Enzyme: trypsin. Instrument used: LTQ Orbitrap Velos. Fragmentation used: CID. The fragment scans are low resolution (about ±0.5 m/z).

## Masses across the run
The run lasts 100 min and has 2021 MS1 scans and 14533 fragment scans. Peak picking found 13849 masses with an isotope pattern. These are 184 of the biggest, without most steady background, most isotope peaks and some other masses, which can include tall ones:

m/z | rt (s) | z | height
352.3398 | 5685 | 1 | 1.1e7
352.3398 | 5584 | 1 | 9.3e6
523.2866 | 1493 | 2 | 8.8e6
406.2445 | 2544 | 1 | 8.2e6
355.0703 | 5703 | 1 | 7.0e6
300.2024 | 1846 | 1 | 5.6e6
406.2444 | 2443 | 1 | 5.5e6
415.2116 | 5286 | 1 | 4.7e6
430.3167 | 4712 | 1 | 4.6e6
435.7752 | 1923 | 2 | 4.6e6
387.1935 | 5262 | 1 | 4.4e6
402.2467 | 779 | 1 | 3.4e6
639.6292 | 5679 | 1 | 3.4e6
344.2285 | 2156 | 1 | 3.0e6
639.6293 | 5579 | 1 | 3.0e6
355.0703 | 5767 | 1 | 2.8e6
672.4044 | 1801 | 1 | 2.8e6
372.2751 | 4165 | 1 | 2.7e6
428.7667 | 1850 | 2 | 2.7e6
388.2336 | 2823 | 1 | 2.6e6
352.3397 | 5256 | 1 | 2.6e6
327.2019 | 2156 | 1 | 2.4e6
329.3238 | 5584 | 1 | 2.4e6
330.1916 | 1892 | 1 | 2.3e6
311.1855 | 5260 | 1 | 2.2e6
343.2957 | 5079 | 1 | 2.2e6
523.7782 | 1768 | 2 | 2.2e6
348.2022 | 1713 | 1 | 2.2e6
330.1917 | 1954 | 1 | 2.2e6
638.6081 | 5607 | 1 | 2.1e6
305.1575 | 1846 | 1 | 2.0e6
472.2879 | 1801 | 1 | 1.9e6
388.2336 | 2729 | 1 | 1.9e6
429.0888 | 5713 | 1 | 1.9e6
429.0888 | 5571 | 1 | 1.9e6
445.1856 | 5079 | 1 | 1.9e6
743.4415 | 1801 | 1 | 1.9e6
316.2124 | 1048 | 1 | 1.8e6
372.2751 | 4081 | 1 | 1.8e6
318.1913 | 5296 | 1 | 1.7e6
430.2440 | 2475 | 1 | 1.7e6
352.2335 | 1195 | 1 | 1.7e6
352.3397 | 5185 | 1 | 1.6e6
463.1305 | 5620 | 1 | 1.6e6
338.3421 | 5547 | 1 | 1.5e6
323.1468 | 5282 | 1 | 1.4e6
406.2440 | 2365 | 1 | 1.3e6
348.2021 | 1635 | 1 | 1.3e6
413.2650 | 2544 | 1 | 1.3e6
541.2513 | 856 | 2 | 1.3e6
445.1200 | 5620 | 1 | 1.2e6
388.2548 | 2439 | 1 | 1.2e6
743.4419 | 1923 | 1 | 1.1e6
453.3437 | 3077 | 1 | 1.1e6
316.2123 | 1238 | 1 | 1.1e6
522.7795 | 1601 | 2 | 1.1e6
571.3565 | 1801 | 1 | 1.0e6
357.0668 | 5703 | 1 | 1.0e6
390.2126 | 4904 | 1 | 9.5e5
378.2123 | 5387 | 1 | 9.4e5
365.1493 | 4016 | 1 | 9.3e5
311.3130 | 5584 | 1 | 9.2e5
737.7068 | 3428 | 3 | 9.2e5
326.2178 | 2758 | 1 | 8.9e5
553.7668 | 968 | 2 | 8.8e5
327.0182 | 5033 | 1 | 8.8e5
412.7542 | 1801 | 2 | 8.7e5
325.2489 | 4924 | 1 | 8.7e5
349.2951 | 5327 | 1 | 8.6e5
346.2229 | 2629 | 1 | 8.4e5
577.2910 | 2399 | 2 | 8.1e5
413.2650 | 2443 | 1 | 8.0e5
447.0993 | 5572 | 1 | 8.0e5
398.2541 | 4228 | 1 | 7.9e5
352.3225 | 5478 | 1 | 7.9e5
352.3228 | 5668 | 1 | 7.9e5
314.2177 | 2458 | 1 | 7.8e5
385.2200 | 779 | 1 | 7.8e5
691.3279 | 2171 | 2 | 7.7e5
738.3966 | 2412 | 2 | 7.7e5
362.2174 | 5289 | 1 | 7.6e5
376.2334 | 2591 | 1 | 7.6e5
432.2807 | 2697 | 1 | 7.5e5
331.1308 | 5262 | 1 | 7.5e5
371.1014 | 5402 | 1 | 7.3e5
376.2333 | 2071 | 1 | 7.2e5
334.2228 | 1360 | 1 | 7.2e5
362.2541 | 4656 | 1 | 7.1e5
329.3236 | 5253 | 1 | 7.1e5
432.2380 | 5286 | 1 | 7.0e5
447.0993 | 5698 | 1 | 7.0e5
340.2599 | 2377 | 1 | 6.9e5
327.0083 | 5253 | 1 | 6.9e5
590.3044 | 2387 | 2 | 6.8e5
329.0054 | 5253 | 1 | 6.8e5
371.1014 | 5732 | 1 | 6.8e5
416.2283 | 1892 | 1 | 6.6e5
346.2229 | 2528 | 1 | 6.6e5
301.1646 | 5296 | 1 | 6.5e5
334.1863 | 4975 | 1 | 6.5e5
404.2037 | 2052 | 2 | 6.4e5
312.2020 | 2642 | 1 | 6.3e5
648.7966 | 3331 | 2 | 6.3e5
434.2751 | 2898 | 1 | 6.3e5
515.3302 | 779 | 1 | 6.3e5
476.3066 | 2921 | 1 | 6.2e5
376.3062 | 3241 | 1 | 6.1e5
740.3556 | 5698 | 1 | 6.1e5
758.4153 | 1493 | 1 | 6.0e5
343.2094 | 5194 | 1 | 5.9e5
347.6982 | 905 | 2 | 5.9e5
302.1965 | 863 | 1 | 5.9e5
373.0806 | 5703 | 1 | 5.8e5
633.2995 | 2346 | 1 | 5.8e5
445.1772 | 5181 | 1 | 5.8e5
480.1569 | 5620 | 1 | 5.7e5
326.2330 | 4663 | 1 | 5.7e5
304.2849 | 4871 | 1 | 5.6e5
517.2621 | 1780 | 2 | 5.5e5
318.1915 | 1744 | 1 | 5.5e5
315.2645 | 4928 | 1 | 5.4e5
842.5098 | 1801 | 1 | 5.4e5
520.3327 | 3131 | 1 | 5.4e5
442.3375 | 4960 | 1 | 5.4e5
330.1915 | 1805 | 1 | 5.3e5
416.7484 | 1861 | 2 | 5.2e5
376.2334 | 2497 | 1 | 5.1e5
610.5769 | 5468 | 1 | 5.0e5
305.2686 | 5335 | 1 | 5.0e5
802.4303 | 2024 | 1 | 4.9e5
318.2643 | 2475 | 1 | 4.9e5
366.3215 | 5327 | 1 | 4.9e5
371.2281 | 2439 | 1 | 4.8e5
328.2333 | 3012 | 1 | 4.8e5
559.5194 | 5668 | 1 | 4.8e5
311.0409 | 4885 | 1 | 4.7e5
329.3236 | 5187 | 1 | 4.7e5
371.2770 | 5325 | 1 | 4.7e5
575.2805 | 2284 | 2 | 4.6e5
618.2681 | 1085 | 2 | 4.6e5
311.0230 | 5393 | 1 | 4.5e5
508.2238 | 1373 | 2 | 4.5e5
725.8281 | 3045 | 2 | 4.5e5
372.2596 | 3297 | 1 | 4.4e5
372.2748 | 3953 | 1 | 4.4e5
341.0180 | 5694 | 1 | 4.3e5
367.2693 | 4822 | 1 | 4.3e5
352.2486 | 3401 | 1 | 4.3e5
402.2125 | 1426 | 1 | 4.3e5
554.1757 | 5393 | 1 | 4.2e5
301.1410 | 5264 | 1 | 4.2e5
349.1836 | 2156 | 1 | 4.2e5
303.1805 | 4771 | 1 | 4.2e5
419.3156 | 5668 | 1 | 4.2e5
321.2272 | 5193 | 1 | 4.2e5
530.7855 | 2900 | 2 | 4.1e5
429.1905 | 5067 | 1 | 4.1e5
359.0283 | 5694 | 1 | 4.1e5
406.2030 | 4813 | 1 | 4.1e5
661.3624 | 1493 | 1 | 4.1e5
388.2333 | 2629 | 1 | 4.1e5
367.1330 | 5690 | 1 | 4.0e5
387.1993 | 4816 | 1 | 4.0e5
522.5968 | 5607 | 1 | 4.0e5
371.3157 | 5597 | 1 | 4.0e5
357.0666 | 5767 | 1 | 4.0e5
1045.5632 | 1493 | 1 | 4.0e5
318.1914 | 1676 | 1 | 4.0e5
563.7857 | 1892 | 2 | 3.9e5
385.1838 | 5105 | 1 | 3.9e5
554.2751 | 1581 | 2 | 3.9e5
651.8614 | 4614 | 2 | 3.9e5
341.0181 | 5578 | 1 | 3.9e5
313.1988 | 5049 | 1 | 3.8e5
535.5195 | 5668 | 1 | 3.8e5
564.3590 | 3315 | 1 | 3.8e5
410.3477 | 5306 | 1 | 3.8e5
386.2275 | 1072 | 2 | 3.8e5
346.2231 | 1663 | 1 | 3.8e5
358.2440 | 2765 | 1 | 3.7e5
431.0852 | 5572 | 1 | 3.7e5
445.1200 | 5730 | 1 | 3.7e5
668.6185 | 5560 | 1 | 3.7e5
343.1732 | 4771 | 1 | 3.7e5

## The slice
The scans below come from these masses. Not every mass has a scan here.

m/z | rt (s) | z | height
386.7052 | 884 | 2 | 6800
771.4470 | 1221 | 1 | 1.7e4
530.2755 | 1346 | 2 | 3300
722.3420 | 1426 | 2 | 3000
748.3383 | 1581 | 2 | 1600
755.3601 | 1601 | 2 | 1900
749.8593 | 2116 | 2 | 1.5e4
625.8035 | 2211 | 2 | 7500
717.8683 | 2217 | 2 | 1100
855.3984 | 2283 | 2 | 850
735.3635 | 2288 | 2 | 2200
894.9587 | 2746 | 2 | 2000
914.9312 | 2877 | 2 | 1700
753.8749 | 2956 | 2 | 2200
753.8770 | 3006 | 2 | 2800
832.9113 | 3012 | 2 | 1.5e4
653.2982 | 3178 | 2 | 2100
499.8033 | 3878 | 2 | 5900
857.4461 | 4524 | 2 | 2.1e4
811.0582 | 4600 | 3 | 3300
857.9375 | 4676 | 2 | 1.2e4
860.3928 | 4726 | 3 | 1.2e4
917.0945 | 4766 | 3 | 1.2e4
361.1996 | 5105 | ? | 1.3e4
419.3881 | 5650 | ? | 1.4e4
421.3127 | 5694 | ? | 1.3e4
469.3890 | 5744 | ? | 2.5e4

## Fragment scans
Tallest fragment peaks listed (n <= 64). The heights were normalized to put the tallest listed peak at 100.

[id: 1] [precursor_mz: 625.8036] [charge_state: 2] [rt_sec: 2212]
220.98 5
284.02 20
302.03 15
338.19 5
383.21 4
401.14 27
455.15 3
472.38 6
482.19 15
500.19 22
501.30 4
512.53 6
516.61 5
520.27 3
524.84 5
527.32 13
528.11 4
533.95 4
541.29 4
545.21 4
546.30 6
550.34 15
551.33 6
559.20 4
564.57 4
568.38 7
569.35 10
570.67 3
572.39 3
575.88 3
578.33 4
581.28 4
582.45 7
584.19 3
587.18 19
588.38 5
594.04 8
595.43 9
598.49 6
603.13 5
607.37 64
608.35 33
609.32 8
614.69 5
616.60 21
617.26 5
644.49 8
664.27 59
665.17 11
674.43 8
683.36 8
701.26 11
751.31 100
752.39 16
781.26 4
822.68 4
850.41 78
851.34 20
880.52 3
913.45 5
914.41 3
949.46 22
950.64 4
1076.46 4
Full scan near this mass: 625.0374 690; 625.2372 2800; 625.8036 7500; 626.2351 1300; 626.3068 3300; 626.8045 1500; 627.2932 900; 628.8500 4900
Peak labels:
338.19	y2
550.34	y4
607.37	y5
664.27	y6
751.31	y7
850.41	y8
949.46	y9
302.03	b3
401.14	b4
500.19	b5
587.18	b6
644.49	b7
701.26	b8
913.45	b10
1076.46	b11
284.02	b3-H2O
383.21	b4-H2O
482.19	b5-H2O
569.35	b6-H2O
683.36	b8-H2O
472.38	a5
616.60	prec-H2O(2+)
501.30	b5 isotope
551.33	y4 isotope
588.38	b6 isotope
608.35	y5 isotope
665.17	y6 isotope
752.39	y7 isotope
851.34	y8 isotope
914.41	b10 isotope
950.64	y9 isotope
Candidate: DSVVVSGGPDYR
Conf.: 0.99

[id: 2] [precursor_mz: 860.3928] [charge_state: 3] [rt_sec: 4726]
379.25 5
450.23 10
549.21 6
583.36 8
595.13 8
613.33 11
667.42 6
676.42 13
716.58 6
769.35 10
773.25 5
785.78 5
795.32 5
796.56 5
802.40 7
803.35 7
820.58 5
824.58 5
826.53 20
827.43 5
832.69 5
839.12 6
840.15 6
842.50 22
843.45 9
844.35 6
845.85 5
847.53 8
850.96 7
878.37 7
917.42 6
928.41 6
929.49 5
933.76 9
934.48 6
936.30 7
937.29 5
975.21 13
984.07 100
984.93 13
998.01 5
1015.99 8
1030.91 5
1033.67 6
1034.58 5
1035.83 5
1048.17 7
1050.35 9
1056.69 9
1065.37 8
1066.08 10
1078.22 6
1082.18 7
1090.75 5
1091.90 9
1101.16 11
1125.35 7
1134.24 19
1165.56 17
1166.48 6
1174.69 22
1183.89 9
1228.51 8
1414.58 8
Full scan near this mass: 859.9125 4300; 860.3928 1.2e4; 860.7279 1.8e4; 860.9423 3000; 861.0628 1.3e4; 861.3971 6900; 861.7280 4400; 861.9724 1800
Peak labels:
379.25	y3
450.23	y4
549.21	y5
878.37	y8
1050.35	y10
1165.56	y11
583.36	y11(2+)
676.42	y12(2+)
769.35	y13(2+)
826.53	y14(2+)
984.07	y17(2+)
1048.17	y18(2+)
1134.24	y20(2+)
1183.89	y21(2+)
613.33	b6
928.41	b9
1228.51	b11
1414.58	b12
1015.99	b18(2+)
1065.37	b19(2+)
1101.16	b20(2+)
917.42	y9-H2O
842.50	b15-H2O(2+)
1056.69	b19-H2O(2+)
1091.90	b20-H2O(2+)
1174.69	b21(2+) or y21-H2O(2+)
1166.48	y11 isotope
Candidate: NVVDGQPFANWWDN[+0.9840]GSNQVAFGR
Conf.: 0.85
Not ruled out: NVVDGQPFANWWDNGSN[+0.9840]QVAFGR (prob. 0.10)
Positional isomers that this scan does not fully resolve.

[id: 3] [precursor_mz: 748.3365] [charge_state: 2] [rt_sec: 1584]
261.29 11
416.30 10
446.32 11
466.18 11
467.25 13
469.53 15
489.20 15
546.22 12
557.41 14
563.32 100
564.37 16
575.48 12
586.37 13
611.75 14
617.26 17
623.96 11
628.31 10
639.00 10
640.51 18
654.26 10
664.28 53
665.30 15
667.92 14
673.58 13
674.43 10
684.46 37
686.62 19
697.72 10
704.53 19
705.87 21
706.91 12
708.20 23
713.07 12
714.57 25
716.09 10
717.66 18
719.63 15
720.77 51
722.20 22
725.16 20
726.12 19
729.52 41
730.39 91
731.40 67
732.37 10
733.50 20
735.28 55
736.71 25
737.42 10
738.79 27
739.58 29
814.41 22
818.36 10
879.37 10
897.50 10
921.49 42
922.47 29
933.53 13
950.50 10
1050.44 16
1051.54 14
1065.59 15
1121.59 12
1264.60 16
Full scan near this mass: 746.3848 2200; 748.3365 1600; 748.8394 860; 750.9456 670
Peak labels:
466.18	y4
563.32	y5
664.28	y6
735.28	y7
921.49	y9
1050.44	y10
1121.59	y11
654.26	y13(2+)
446.32	b5
933.53	b10
1264.60	b13
546.22	y5-NH3
814.41	b9-H2O
739.58	prec-H2O(2+)
564.37	y5 isotope
665.30	y6 isotope
922.47	y9 isotope
Candidate: TSADAEGEATPAYGR
Conf.: 0.99

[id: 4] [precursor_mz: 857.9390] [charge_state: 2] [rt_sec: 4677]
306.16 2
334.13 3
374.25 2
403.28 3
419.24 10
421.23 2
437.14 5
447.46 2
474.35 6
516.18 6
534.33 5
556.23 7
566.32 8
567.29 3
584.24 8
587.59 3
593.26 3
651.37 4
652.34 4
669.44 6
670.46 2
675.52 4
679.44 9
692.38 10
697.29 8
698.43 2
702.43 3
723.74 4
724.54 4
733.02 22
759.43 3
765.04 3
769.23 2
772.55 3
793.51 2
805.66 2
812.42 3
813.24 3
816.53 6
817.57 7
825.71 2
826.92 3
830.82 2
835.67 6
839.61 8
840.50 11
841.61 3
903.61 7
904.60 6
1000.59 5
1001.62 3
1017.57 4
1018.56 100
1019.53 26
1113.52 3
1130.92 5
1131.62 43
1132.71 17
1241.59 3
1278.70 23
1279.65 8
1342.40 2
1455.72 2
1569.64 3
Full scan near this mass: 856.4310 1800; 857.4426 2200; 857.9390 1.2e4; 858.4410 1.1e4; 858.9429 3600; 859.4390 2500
Peak labels:
474.35	y4
702.43	y6
816.53	y7
903.61	y8
1018.56	y9
1131.62	y10
1278.70	y11
733.02	y12(2+)
437.14	b3
584.24	b4
697.29	b5
812.42	b6
1241.59	b10
1455.72	b12
1000.59	y9-H2O
419.24	b3-H2O
679.44	b5-H2O
556.23	a4
669.44	a5
698.43	b5 isotope
1019.53	y9 isotope
1132.71	y10 isotope
1279.65	y11 isotope
Candidate: YSWFIN[+0.9840]SNDITLLK
Conf.: 0.85
Not ruled out: YSWFINSN[+0.9840]DITLLK (prob. 0.15)
Positional isomers that this scan does not fully resolve.

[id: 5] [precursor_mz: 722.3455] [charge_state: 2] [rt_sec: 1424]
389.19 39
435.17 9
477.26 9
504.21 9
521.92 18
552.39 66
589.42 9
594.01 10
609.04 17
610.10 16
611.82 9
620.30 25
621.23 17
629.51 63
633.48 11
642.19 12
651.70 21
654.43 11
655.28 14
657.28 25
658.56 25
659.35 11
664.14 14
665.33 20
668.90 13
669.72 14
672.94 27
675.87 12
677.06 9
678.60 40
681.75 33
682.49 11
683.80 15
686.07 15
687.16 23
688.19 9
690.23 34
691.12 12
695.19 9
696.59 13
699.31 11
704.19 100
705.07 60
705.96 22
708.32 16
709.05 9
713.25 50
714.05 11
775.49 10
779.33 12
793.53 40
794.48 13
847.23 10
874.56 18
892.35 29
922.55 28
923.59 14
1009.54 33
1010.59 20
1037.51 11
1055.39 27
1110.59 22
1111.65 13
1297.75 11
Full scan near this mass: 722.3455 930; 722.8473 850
Peak labels:
389.19	y4
552.39	y5
665.33	y6
793.53	y7
922.55	y8
1009.54	y9
1110.59	y10
629.51	y11(2+)
672.94	y12(2+)
435.17	b4
779.33	b7
892.35	b8
1055.39	b9
1297.75	b12
504.21	b5-H2O
1037.51	b9-H2O
713.25	prec-H2O(2+)
794.48	y7 isotope
923.59	y8 isotope
1010.59	y9 isotope
1111.65	y10 isotope
Candidate: VSM[+15.9949]TSEQIYGNAK
Conf.: 0.99

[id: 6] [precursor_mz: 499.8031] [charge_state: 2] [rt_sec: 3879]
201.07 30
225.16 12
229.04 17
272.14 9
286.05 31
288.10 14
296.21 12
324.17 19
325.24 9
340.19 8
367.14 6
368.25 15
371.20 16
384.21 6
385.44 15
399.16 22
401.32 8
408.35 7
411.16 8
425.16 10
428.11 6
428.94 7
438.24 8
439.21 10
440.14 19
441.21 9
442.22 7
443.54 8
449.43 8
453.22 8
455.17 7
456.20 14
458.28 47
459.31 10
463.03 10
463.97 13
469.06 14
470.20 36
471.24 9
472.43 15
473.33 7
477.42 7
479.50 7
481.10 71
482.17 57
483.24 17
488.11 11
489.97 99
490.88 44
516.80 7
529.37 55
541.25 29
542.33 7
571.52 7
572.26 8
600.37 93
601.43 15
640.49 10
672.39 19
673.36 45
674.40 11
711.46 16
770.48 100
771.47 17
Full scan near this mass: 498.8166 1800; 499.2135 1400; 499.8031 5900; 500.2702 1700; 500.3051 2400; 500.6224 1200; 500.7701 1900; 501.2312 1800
Peak labels:
288.10	y2
401.32	y3
458.28	y4
529.37	y5
600.37	y6
770.48	y8
229.04	b2
286.05	b3
399.16	b4
470.20	b5
541.25	b6
711.46	b8
384.21	y3-NH3
453.22	b5-NH3
201.07	a2
371.20	a4
459.31	y4 isotope
471.24	b5 isotope
542.33	b6 isotope
601.43	y6 isotope
771.47	y8 isotope
Candidate: DIGLAAGLLR
Conf.: 0.99

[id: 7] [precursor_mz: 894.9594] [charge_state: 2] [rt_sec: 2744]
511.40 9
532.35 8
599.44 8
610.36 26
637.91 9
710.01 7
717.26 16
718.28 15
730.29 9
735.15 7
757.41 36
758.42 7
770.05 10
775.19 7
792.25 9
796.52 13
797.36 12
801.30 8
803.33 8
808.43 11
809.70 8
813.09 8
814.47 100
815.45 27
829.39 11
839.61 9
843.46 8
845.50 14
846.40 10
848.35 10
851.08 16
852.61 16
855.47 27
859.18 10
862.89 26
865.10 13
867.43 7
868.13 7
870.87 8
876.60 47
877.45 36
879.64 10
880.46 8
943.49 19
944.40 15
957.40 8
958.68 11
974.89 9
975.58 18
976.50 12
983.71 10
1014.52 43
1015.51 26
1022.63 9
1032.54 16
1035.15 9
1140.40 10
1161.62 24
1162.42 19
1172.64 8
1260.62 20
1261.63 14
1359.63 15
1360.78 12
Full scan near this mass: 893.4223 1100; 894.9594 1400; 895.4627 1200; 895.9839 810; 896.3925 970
Peak labels:
532.35	y5
757.41	y7
814.47	y8
943.49	y9
1014.52	y10
1161.62	y11
1260.62	y12
1359.63	y13
975.58	b9
1032.54	b10
511.40	b5-H2O
610.36	b6-H2O
829.39	b8-NH3
815.45	y8 isotope
976.50	b9 isotope
1162.42	y11 isotope
1261.63	y12 isotope
1360.78	y13 isotope
Candidate: TQTVVVFAEGPQADQAK
Conf.: 0.99

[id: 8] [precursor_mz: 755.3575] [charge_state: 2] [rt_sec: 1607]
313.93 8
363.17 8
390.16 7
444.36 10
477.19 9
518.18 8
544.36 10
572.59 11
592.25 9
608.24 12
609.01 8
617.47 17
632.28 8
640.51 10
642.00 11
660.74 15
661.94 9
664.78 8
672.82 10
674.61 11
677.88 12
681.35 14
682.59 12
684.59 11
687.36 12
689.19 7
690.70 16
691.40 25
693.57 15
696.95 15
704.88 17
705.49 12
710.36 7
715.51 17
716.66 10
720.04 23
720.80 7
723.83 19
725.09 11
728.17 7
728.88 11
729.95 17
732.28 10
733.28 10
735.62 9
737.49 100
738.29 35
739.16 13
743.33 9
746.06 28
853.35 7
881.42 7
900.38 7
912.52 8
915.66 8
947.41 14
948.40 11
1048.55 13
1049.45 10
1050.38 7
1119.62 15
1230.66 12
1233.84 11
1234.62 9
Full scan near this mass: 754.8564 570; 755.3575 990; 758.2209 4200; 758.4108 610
Peak labels: -
Candidate: unidentified

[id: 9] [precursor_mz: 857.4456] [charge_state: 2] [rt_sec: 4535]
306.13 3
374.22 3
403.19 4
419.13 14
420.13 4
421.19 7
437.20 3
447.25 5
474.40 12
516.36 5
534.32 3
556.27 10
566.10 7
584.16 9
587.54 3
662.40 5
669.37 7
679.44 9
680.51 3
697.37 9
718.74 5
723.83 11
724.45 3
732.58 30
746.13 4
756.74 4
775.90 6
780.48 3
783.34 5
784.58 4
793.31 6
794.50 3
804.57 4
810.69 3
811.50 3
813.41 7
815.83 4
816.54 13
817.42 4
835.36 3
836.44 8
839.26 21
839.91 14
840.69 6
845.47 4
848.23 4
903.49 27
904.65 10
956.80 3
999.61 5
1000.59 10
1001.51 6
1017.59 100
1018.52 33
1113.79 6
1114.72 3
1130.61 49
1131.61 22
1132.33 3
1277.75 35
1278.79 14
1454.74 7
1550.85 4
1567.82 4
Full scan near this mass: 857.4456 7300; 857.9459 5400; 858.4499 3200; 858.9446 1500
Relative to scan 4, the neutral mass is about 0.99 Da lighter. The peaks in common include that scan's b3, b4, b5, y4, y7, y8 and y12(2+).
Peak labels:
474.40	y4
587.54	y5
816.54	y7
903.49	y8
1017.59	y9
1130.61	y10
1277.75	y11
732.58	y12(2+)
775.90	y13(2+)
437.20	b3
584.16	b4
697.37	b5
811.50	b6
1454.74	b12
1567.82	b13
999.61	y9-H2O
1000.59	y9-NH3
419.13	b3-H2O
679.44	b5-H2O
793.31	b6-H2O
556.27	a4
669.37	a5
783.34	a6
420.13	b3-H2O isotope
680.51	b5-H2O isotope
817.42	y7 isotope
904.65	y8 isotope
1001.51	y9-NH3 isotope
1018.52	y9 isotope
1131.61	y10 isotope
1278.79	y11 isotope
Candidate: YSWFINSNDITLLK
Conf.: 0.99

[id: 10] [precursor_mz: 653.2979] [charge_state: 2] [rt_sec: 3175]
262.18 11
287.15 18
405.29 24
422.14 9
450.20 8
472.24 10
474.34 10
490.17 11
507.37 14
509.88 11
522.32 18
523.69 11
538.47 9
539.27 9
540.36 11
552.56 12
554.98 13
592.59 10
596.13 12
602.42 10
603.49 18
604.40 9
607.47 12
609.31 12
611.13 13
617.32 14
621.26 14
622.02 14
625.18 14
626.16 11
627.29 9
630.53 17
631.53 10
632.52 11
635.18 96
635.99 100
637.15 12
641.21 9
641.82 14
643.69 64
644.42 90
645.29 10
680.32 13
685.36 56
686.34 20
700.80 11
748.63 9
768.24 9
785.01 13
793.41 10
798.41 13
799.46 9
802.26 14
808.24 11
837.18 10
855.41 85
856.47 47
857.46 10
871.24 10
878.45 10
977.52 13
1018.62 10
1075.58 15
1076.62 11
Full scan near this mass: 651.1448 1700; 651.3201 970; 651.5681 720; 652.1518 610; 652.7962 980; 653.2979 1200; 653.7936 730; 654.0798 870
Peak labels:
262.18	y2
522.32	y4
685.36	y5
798.41	y6
855.41	y7
1018.62	y8
509.88	y8(2+)
1075.58	y9
538.47	y9(2+)
287.15	b3
450.20	b4
507.37	b5
490.17	b5-NH3
422.14	a4
643.69	prec-H2O(2+)
686.34	y5 isotope
856.47	y7 isotope
1076.62	y9 isotope
Candidate: DNGYGLYM[+15.9949]LDK with an M+1 precursor
Conf.: 0.99

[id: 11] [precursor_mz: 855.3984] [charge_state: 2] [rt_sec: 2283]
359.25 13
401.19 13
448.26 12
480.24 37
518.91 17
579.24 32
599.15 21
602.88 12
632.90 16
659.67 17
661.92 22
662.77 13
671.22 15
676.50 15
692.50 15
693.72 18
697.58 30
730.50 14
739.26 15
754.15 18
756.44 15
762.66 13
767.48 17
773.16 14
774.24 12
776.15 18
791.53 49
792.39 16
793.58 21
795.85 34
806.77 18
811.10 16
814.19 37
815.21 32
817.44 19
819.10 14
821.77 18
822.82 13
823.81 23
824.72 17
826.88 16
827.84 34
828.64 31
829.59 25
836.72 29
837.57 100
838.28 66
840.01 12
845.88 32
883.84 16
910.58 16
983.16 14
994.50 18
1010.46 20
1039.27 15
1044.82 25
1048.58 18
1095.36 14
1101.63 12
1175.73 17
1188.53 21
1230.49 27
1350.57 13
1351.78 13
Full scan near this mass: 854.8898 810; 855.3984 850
Peak labels: -
Candidate: unidentified

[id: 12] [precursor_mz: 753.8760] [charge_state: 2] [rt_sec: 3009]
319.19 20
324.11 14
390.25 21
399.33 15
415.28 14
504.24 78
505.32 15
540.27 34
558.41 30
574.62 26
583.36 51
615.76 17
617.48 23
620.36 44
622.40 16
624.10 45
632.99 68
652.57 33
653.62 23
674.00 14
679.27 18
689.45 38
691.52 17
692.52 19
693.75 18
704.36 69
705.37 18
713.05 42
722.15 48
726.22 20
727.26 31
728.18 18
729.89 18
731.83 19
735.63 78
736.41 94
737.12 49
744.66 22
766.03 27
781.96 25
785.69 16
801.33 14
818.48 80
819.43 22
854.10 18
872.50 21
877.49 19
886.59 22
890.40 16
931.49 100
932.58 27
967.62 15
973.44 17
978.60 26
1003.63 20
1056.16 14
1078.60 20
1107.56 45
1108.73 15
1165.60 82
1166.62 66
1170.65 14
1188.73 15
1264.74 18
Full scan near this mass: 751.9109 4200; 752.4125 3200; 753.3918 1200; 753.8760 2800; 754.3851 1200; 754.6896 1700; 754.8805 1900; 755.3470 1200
Peak labels:
319.19	y3
390.25	y4
504.24	y5
617.48	y6
704.36	y7
818.48	y8
931.49	y9
1078.60	y10
1165.60	y11
583.36	y11(2+)
1264.74	y12
632.99	y12(2+)
890.40	b8
1003.63	b9
1188.73	b11
872.50	b8-H2O
1170.65	b11-H2O
689.45	b6 or y13(2+)
505.32	y5 isotope
705.37	y7 isotope
819.43	y8 isotope
932.58	y9 isotope
1166.62	y11 isotope
Candidate: ELVSM[+15.9949]LNSLNADGK
Conf.: 0.99

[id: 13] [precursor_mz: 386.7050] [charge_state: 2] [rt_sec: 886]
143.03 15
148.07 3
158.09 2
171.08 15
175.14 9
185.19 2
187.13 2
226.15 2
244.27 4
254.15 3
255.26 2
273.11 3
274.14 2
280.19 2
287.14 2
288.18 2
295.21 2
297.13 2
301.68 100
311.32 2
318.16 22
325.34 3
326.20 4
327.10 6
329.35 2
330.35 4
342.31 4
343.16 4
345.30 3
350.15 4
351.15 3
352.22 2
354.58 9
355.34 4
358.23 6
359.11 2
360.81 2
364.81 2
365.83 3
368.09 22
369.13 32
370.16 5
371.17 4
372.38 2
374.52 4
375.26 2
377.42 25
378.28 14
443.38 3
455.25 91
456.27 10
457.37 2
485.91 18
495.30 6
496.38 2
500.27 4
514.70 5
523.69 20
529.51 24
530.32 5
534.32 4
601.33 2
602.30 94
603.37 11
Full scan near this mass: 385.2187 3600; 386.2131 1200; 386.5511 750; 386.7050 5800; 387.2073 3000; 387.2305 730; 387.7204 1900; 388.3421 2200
Peak labels:
244.27	y2
358.23	y3
455.25	y4
602.30	y5
301.68	y5(2+)
171.08	b2
318.16	b3
226.15	y2-H2O
143.03	a2
456.27	y4 isotope
603.37	y5 isotope
Candidate: GLM[+15.9949]PNPK
Conf.: 0.60

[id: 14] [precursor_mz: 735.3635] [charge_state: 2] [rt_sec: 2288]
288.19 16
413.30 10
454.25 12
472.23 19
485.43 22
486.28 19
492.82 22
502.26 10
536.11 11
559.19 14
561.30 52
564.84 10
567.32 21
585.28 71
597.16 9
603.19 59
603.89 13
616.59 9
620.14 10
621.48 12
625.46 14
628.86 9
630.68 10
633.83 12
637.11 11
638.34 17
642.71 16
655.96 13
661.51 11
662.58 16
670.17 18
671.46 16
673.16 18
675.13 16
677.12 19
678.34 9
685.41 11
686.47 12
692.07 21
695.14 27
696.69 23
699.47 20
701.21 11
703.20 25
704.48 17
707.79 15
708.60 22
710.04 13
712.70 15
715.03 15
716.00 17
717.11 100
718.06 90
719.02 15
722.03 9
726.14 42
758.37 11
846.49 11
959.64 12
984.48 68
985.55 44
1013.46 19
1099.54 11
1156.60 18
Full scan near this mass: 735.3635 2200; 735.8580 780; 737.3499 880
Peak labels:
288.19	y2
502.26	y4
758.37	y6
984.48	y8
492.82	y8(2+)
1099.54	y9
1156.60	y10
726.14	prec-H2O(2+)
985.55	y8 isotope
Candidate: ALQ[+0.9840]GDPEQQDVIR
Conf.: 0.75
Not ruled out: ALQGDPEQQDVIR with an M+1 precursor (prob. 0.05)
The extra dalton could be deamidation or an isotope peak.

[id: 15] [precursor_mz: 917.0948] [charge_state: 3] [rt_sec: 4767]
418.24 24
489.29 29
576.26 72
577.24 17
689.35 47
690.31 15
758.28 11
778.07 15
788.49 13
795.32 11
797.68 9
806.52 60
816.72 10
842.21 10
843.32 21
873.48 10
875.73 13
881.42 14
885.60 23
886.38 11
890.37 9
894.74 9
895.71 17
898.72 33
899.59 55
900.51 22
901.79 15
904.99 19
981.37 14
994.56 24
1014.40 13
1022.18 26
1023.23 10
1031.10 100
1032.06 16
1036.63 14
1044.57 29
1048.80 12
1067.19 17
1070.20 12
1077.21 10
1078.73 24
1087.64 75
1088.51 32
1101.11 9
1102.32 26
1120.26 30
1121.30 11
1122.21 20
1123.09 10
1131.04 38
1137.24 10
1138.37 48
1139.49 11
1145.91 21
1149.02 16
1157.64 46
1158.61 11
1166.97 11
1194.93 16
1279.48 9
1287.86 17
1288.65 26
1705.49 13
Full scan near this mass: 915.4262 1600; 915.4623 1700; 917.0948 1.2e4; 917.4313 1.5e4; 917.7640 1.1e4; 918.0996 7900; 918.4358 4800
Peak labels:
418.24	y3
489.29	y4
576.26	y5
689.35	y6
788.49	y7
1044.57	y9
806.52	y14(2+)
842.21	y15(2+)
885.60	y16(2+)
994.56	y18(2+)
1102.32	y20(2+)
1145.91	y21(2+)
1138.37	b11
981.37	b18(2+)
1031.10	b19(2+)
1087.64	b20(2+)
1131.04	b21(2+)
1194.93	b23(2+)
1022.18	b19-H2O(2+)
1078.73	b20-H2O(2+)
1122.21	b21-H2O(2+)
1157.64	b22-H2O(2+)
577.24	y5 isotope
690.31	y6 isotope
1139.49	b11 isotope
Candidate: DSEQSSQAM[+15.9949]SAPEELVQQVLSAGWR
Conf.: 0.98

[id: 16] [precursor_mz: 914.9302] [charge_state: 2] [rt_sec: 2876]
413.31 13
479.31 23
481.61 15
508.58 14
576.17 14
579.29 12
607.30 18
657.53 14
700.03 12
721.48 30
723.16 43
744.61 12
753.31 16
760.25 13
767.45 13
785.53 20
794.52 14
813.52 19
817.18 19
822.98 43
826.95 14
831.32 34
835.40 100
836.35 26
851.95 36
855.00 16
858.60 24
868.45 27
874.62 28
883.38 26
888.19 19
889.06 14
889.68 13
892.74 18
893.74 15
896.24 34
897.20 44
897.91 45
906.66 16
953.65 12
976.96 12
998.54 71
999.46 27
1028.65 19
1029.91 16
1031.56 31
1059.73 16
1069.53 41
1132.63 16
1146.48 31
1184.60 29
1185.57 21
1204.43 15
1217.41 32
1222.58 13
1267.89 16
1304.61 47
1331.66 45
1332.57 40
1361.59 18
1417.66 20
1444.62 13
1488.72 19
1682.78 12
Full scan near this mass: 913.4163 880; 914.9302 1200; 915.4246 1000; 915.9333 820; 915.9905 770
Peak labels:
479.31	y5
607.30	y6
721.48	y7
835.40	y8
998.54	y9
1069.53	y10
1184.60	y11
1331.66	y12
1444.62	y13
723.16	y13(2+)
822.98	y15(2+)
858.60	y16(2+)
831.32	b8
1222.58	b11
1682.78	b16
657.53	y12-H2O(2+)
813.52	b8-H2O
836.35	y8 isotope
999.46	y9 isotope
1185.57	y11 isotope
1332.57	y12 isotope
Candidate: LAAEIM[+15.9949]DAYNNQGGAFK
Conf.: 0.99

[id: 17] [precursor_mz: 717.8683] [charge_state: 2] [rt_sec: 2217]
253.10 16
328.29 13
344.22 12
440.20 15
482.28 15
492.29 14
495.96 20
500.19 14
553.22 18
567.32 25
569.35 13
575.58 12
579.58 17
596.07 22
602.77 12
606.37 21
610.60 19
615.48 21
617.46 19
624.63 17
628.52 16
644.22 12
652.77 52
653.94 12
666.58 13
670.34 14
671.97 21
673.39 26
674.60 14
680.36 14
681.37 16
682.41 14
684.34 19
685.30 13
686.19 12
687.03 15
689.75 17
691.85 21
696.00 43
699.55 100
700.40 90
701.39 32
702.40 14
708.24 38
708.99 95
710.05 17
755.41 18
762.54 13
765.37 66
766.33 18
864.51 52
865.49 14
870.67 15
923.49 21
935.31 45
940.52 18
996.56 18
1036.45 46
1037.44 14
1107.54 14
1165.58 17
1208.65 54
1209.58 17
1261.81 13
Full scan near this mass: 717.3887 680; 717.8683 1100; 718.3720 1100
Peak labels:
492.29	y4
765.37	y7
864.51	y8
935.31	y9
1036.45	y10
1107.54	y11
1208.65	y12
328.29	b3
500.19	b5
670.34	b7
482.28	b5-H2O
708.99	prec-H2O(2+)
766.33	y7 isotope
865.49	y8 isotope
1037.44	y10 isotope
1209.58	y12 isotope
Candidate: LITATAVDASTEDK
Conf.: 0.99

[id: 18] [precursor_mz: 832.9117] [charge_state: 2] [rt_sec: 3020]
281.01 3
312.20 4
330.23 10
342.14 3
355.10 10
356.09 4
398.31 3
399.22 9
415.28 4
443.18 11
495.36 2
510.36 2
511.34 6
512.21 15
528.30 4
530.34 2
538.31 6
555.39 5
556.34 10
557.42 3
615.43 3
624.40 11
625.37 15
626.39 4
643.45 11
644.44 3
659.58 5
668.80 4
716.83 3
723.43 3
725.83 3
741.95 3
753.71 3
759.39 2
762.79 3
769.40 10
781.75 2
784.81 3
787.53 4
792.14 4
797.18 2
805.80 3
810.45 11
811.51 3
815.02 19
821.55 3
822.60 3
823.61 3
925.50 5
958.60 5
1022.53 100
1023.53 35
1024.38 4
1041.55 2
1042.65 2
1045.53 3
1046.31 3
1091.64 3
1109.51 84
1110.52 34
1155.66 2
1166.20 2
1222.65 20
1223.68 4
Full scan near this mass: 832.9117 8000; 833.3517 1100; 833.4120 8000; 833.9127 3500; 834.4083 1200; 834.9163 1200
Peak labels:
510.36	y4
624.40	y5
723.43	y6
810.45	y7
925.50	y8
1022.53	y9
512.21	y9(2+)
1109.51	y10
555.39	y10(2+)
1222.65	y11
330.23	b3
443.18	b4
556.34	b5
643.45	b6
1041.55	b10
1155.66	b11
1091.64	y10-H2O
312.20	b3-H2O
538.31	b5-H2O
625.37	b6-H2O
415.28	a4
615.43	a6
557.42	b5 isotope
644.44	b6 isotope
811.51	y7 isotope
1023.53	y9 isotope
1110.52	y10 isotope
1223.68	y11 isotope
Candidate: ITDLLSPDSVNSM[+15.9949]TR
Conf.: 0.99

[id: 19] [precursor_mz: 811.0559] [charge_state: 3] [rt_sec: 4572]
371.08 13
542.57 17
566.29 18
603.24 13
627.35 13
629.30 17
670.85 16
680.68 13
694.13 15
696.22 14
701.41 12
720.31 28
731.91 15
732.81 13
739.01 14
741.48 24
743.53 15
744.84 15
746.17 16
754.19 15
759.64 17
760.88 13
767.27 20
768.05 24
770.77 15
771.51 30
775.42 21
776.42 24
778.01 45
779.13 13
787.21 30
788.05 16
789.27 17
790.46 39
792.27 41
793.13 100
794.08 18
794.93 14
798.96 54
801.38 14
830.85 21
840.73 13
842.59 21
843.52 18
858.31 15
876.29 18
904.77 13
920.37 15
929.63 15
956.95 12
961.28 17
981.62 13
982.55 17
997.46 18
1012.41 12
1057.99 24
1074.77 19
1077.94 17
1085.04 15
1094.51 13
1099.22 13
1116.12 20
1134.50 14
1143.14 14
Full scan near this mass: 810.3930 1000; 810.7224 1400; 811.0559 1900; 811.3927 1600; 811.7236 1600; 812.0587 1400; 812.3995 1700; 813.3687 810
Peak labels:
566.29	y5
842.59	y7
929.63	y8
961.28	y17(2+)
771.51	b6
Candidate: FESFFLSSTQAQ[+0.9840]QSYLQGFSK
Conf.: 0.40
Not ruled out: FESFFLSSTQAQQSYLQGFSK with an M+1 precursor (prob. 0.15); FESFFLSSTQAQQ[+0.9840]SYLQGFSK (prob. 0.15); FESFFLSSTQ[+0.9840]AQQSYLQGFSK (prob. 0.15)

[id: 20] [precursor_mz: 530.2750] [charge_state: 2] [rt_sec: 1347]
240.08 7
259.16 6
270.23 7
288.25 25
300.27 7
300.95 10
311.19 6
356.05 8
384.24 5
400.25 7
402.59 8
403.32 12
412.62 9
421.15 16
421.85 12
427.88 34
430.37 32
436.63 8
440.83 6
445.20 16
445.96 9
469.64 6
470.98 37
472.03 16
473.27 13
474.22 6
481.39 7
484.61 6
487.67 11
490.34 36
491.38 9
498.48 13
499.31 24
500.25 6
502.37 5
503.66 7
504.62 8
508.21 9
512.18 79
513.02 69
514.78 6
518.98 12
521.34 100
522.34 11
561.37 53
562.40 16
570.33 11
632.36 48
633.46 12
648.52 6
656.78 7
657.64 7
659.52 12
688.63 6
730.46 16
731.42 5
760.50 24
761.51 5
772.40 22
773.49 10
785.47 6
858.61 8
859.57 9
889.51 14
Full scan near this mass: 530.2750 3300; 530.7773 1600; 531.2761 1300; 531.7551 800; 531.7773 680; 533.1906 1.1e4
Peak labels:
288.25	y2
403.32	y3
490.34	y4
561.37	y5
632.36	y6
760.50	y7
889.51	y8
300.27	b3
499.31	b5
570.33	b6
772.40	b8
270.23	y2-H2O
481.39	b5-H2O
400.25	a4
521.34	prec-H2O(2+)
491.38	y4 isotope
500.25	b5 isotope
562.40	y5 isotope
633.46	y6 isotope
761.51	y7 isotope
773.49	b8 isotope
Candidate: VAEQAASDLR
Conf.: 0.99

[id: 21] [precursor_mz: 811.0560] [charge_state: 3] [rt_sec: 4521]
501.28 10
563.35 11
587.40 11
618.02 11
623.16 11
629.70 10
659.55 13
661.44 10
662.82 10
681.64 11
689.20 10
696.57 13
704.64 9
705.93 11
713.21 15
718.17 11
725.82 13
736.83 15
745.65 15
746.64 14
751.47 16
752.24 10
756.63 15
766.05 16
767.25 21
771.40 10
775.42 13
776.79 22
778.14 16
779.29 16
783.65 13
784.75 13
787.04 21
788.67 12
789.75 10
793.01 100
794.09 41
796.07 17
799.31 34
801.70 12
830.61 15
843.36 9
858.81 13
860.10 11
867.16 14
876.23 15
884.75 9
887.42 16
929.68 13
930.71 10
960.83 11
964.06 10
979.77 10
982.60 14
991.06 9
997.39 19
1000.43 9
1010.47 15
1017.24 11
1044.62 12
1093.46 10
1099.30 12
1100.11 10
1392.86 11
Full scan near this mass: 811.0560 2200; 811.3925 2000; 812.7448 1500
Peak labels:
843.36	y7
629.70	y11(2+)
887.42	y16(2+)
771.40	b6
751.47	b13(2+)
997.39	b17(2+)
Candidate: FESFFLSSTQAQQSYLQ[+0.9840]GFSK
Conf.: 0.40
Not ruled out: FESFFLSSTQAQQSYLQGFSK with an M+1 precursor (prob. 0.05)

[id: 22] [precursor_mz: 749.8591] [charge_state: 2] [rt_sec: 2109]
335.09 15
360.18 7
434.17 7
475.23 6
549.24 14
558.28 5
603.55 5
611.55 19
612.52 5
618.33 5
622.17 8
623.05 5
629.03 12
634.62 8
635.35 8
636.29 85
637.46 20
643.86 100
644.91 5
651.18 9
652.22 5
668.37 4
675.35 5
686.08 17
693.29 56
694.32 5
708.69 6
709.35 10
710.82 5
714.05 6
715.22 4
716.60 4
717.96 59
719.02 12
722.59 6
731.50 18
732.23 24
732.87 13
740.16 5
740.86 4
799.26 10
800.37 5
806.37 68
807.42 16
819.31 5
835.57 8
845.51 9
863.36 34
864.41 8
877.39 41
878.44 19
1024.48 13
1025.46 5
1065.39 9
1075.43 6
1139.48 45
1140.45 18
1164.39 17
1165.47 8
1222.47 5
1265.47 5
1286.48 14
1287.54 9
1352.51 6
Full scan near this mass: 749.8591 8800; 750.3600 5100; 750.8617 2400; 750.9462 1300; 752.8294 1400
Peak labels:
335.09	y3
434.17	y4
549.24	y5
636.29	y6
806.37	y8
877.39	y9
1024.48	y10
1139.48	y11
1286.48	y12
643.86	y12(2+)
360.18	b3
475.23	b4
622.17	b5
693.29	b6
863.36	b8
1065.39	b10
1164.39	b11
1265.47	b12
1352.51	b13
618.33	y6-H2O
675.35	b6-H2O
732.23	b7-H2O
740.86	prec-H2O(2+)
637.46	y6 isotope
694.32	b6 isotope
807.42	y8 isotope
864.41	b8 isotope
878.44	y9 isotope
1025.46	y10 isotope
1140.45	y11 isotope
1165.47	b11 isotope
1287.54	y12 isotope
Candidate: IVM[+15.9949]DM[+15.9949]AGISDVTSK
Conf.: 0.99

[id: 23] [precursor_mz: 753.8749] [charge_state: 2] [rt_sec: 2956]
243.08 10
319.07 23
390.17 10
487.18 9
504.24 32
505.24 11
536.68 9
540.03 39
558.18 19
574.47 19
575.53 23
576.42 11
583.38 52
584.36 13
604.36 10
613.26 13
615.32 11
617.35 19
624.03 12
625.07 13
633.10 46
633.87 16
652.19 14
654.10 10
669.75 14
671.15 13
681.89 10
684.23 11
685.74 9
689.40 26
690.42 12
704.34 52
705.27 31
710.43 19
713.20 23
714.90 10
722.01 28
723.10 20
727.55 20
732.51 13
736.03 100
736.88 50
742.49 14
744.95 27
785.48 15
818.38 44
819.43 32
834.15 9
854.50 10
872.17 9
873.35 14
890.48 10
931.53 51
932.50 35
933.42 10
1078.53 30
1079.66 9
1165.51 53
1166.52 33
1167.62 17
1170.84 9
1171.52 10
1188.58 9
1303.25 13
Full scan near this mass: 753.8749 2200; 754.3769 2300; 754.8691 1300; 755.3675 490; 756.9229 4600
The same precursor as scan 12. Recurring here: that scan's y6, y7, y8, y9, y10, y11, y11(2+) and y12(2+).
Peak labels:
319.07	y3
390.17	y4
504.24	y5
617.35	y6
704.34	y7
818.38	y8
931.53	y9
1078.53	y10
540.03	y10(2+)
1165.51	y11
583.38	y11(2+)
633.10	y12(2+)
243.08	b2
689.40	b6
890.48	b8
1188.58	b11
487.18	y5-NH3
558.18	b5-H2O
785.48	b7-H2O
873.35	b8-NH3
1171.52	b11-NH3
744.95	prec-H2O(2+)
505.24	y5 isotope
690.42	b6 isotope
705.27	y7 isotope
932.50	y9 isotope
1079.66	y10 isotope
1166.52	y11 isotope
Candidate: ELVSM[+15.9949]LNSLNADGK
Conf.: 0.99

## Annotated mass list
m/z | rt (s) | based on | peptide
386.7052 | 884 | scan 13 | GLM[+15.9949]PNPK (uncertain)
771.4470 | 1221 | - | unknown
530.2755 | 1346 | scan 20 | VAEQAASDLR
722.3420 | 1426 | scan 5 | VSM[+15.9949]TSEQIYGNAK
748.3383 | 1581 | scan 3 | TSADAEGEATPAYGR
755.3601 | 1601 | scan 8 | unknown
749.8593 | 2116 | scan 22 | IVM[+15.9949]DM[+15.9949]AGISDVTSK
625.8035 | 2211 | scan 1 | DSVVVSGGPDYR
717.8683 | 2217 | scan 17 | LITATAVDASTEDK
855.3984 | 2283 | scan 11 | unknown
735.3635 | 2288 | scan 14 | ALQ[+0.9840]GDPEQQDVIR (uncertain)
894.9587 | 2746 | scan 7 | TQTVVVFAEGPQADQAK
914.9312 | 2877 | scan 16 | LAAEIM[+15.9949]DAYNNQGGAFK
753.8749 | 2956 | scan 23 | ELVSM[+15.9949]LNSLNADGK
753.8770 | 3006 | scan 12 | ELVSM[+15.9949]LNSLNADGK
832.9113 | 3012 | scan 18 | ITDLLSPDSVNSM[+15.9949]TR
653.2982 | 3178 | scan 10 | DNGYGLYM[+15.9949]LDK with an M+1 precursor
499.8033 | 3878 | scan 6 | DIGLAAGLLR
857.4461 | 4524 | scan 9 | YSWFINSNDITLLK
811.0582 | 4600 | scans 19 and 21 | FESFFLSSTQAQ[+0.9840]QSYLQGFSK (modification uncertain)
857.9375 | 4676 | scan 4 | YSWFIN[+0.9840]SNDITLLK (site uncertain)
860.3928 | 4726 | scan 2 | NVVDGQPFANWWDN[+0.9840]GSNQVAFGR (site uncertain)
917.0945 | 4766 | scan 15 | DSEQSSQAM[+15.9949]SAPEELVQQVLSAGWR
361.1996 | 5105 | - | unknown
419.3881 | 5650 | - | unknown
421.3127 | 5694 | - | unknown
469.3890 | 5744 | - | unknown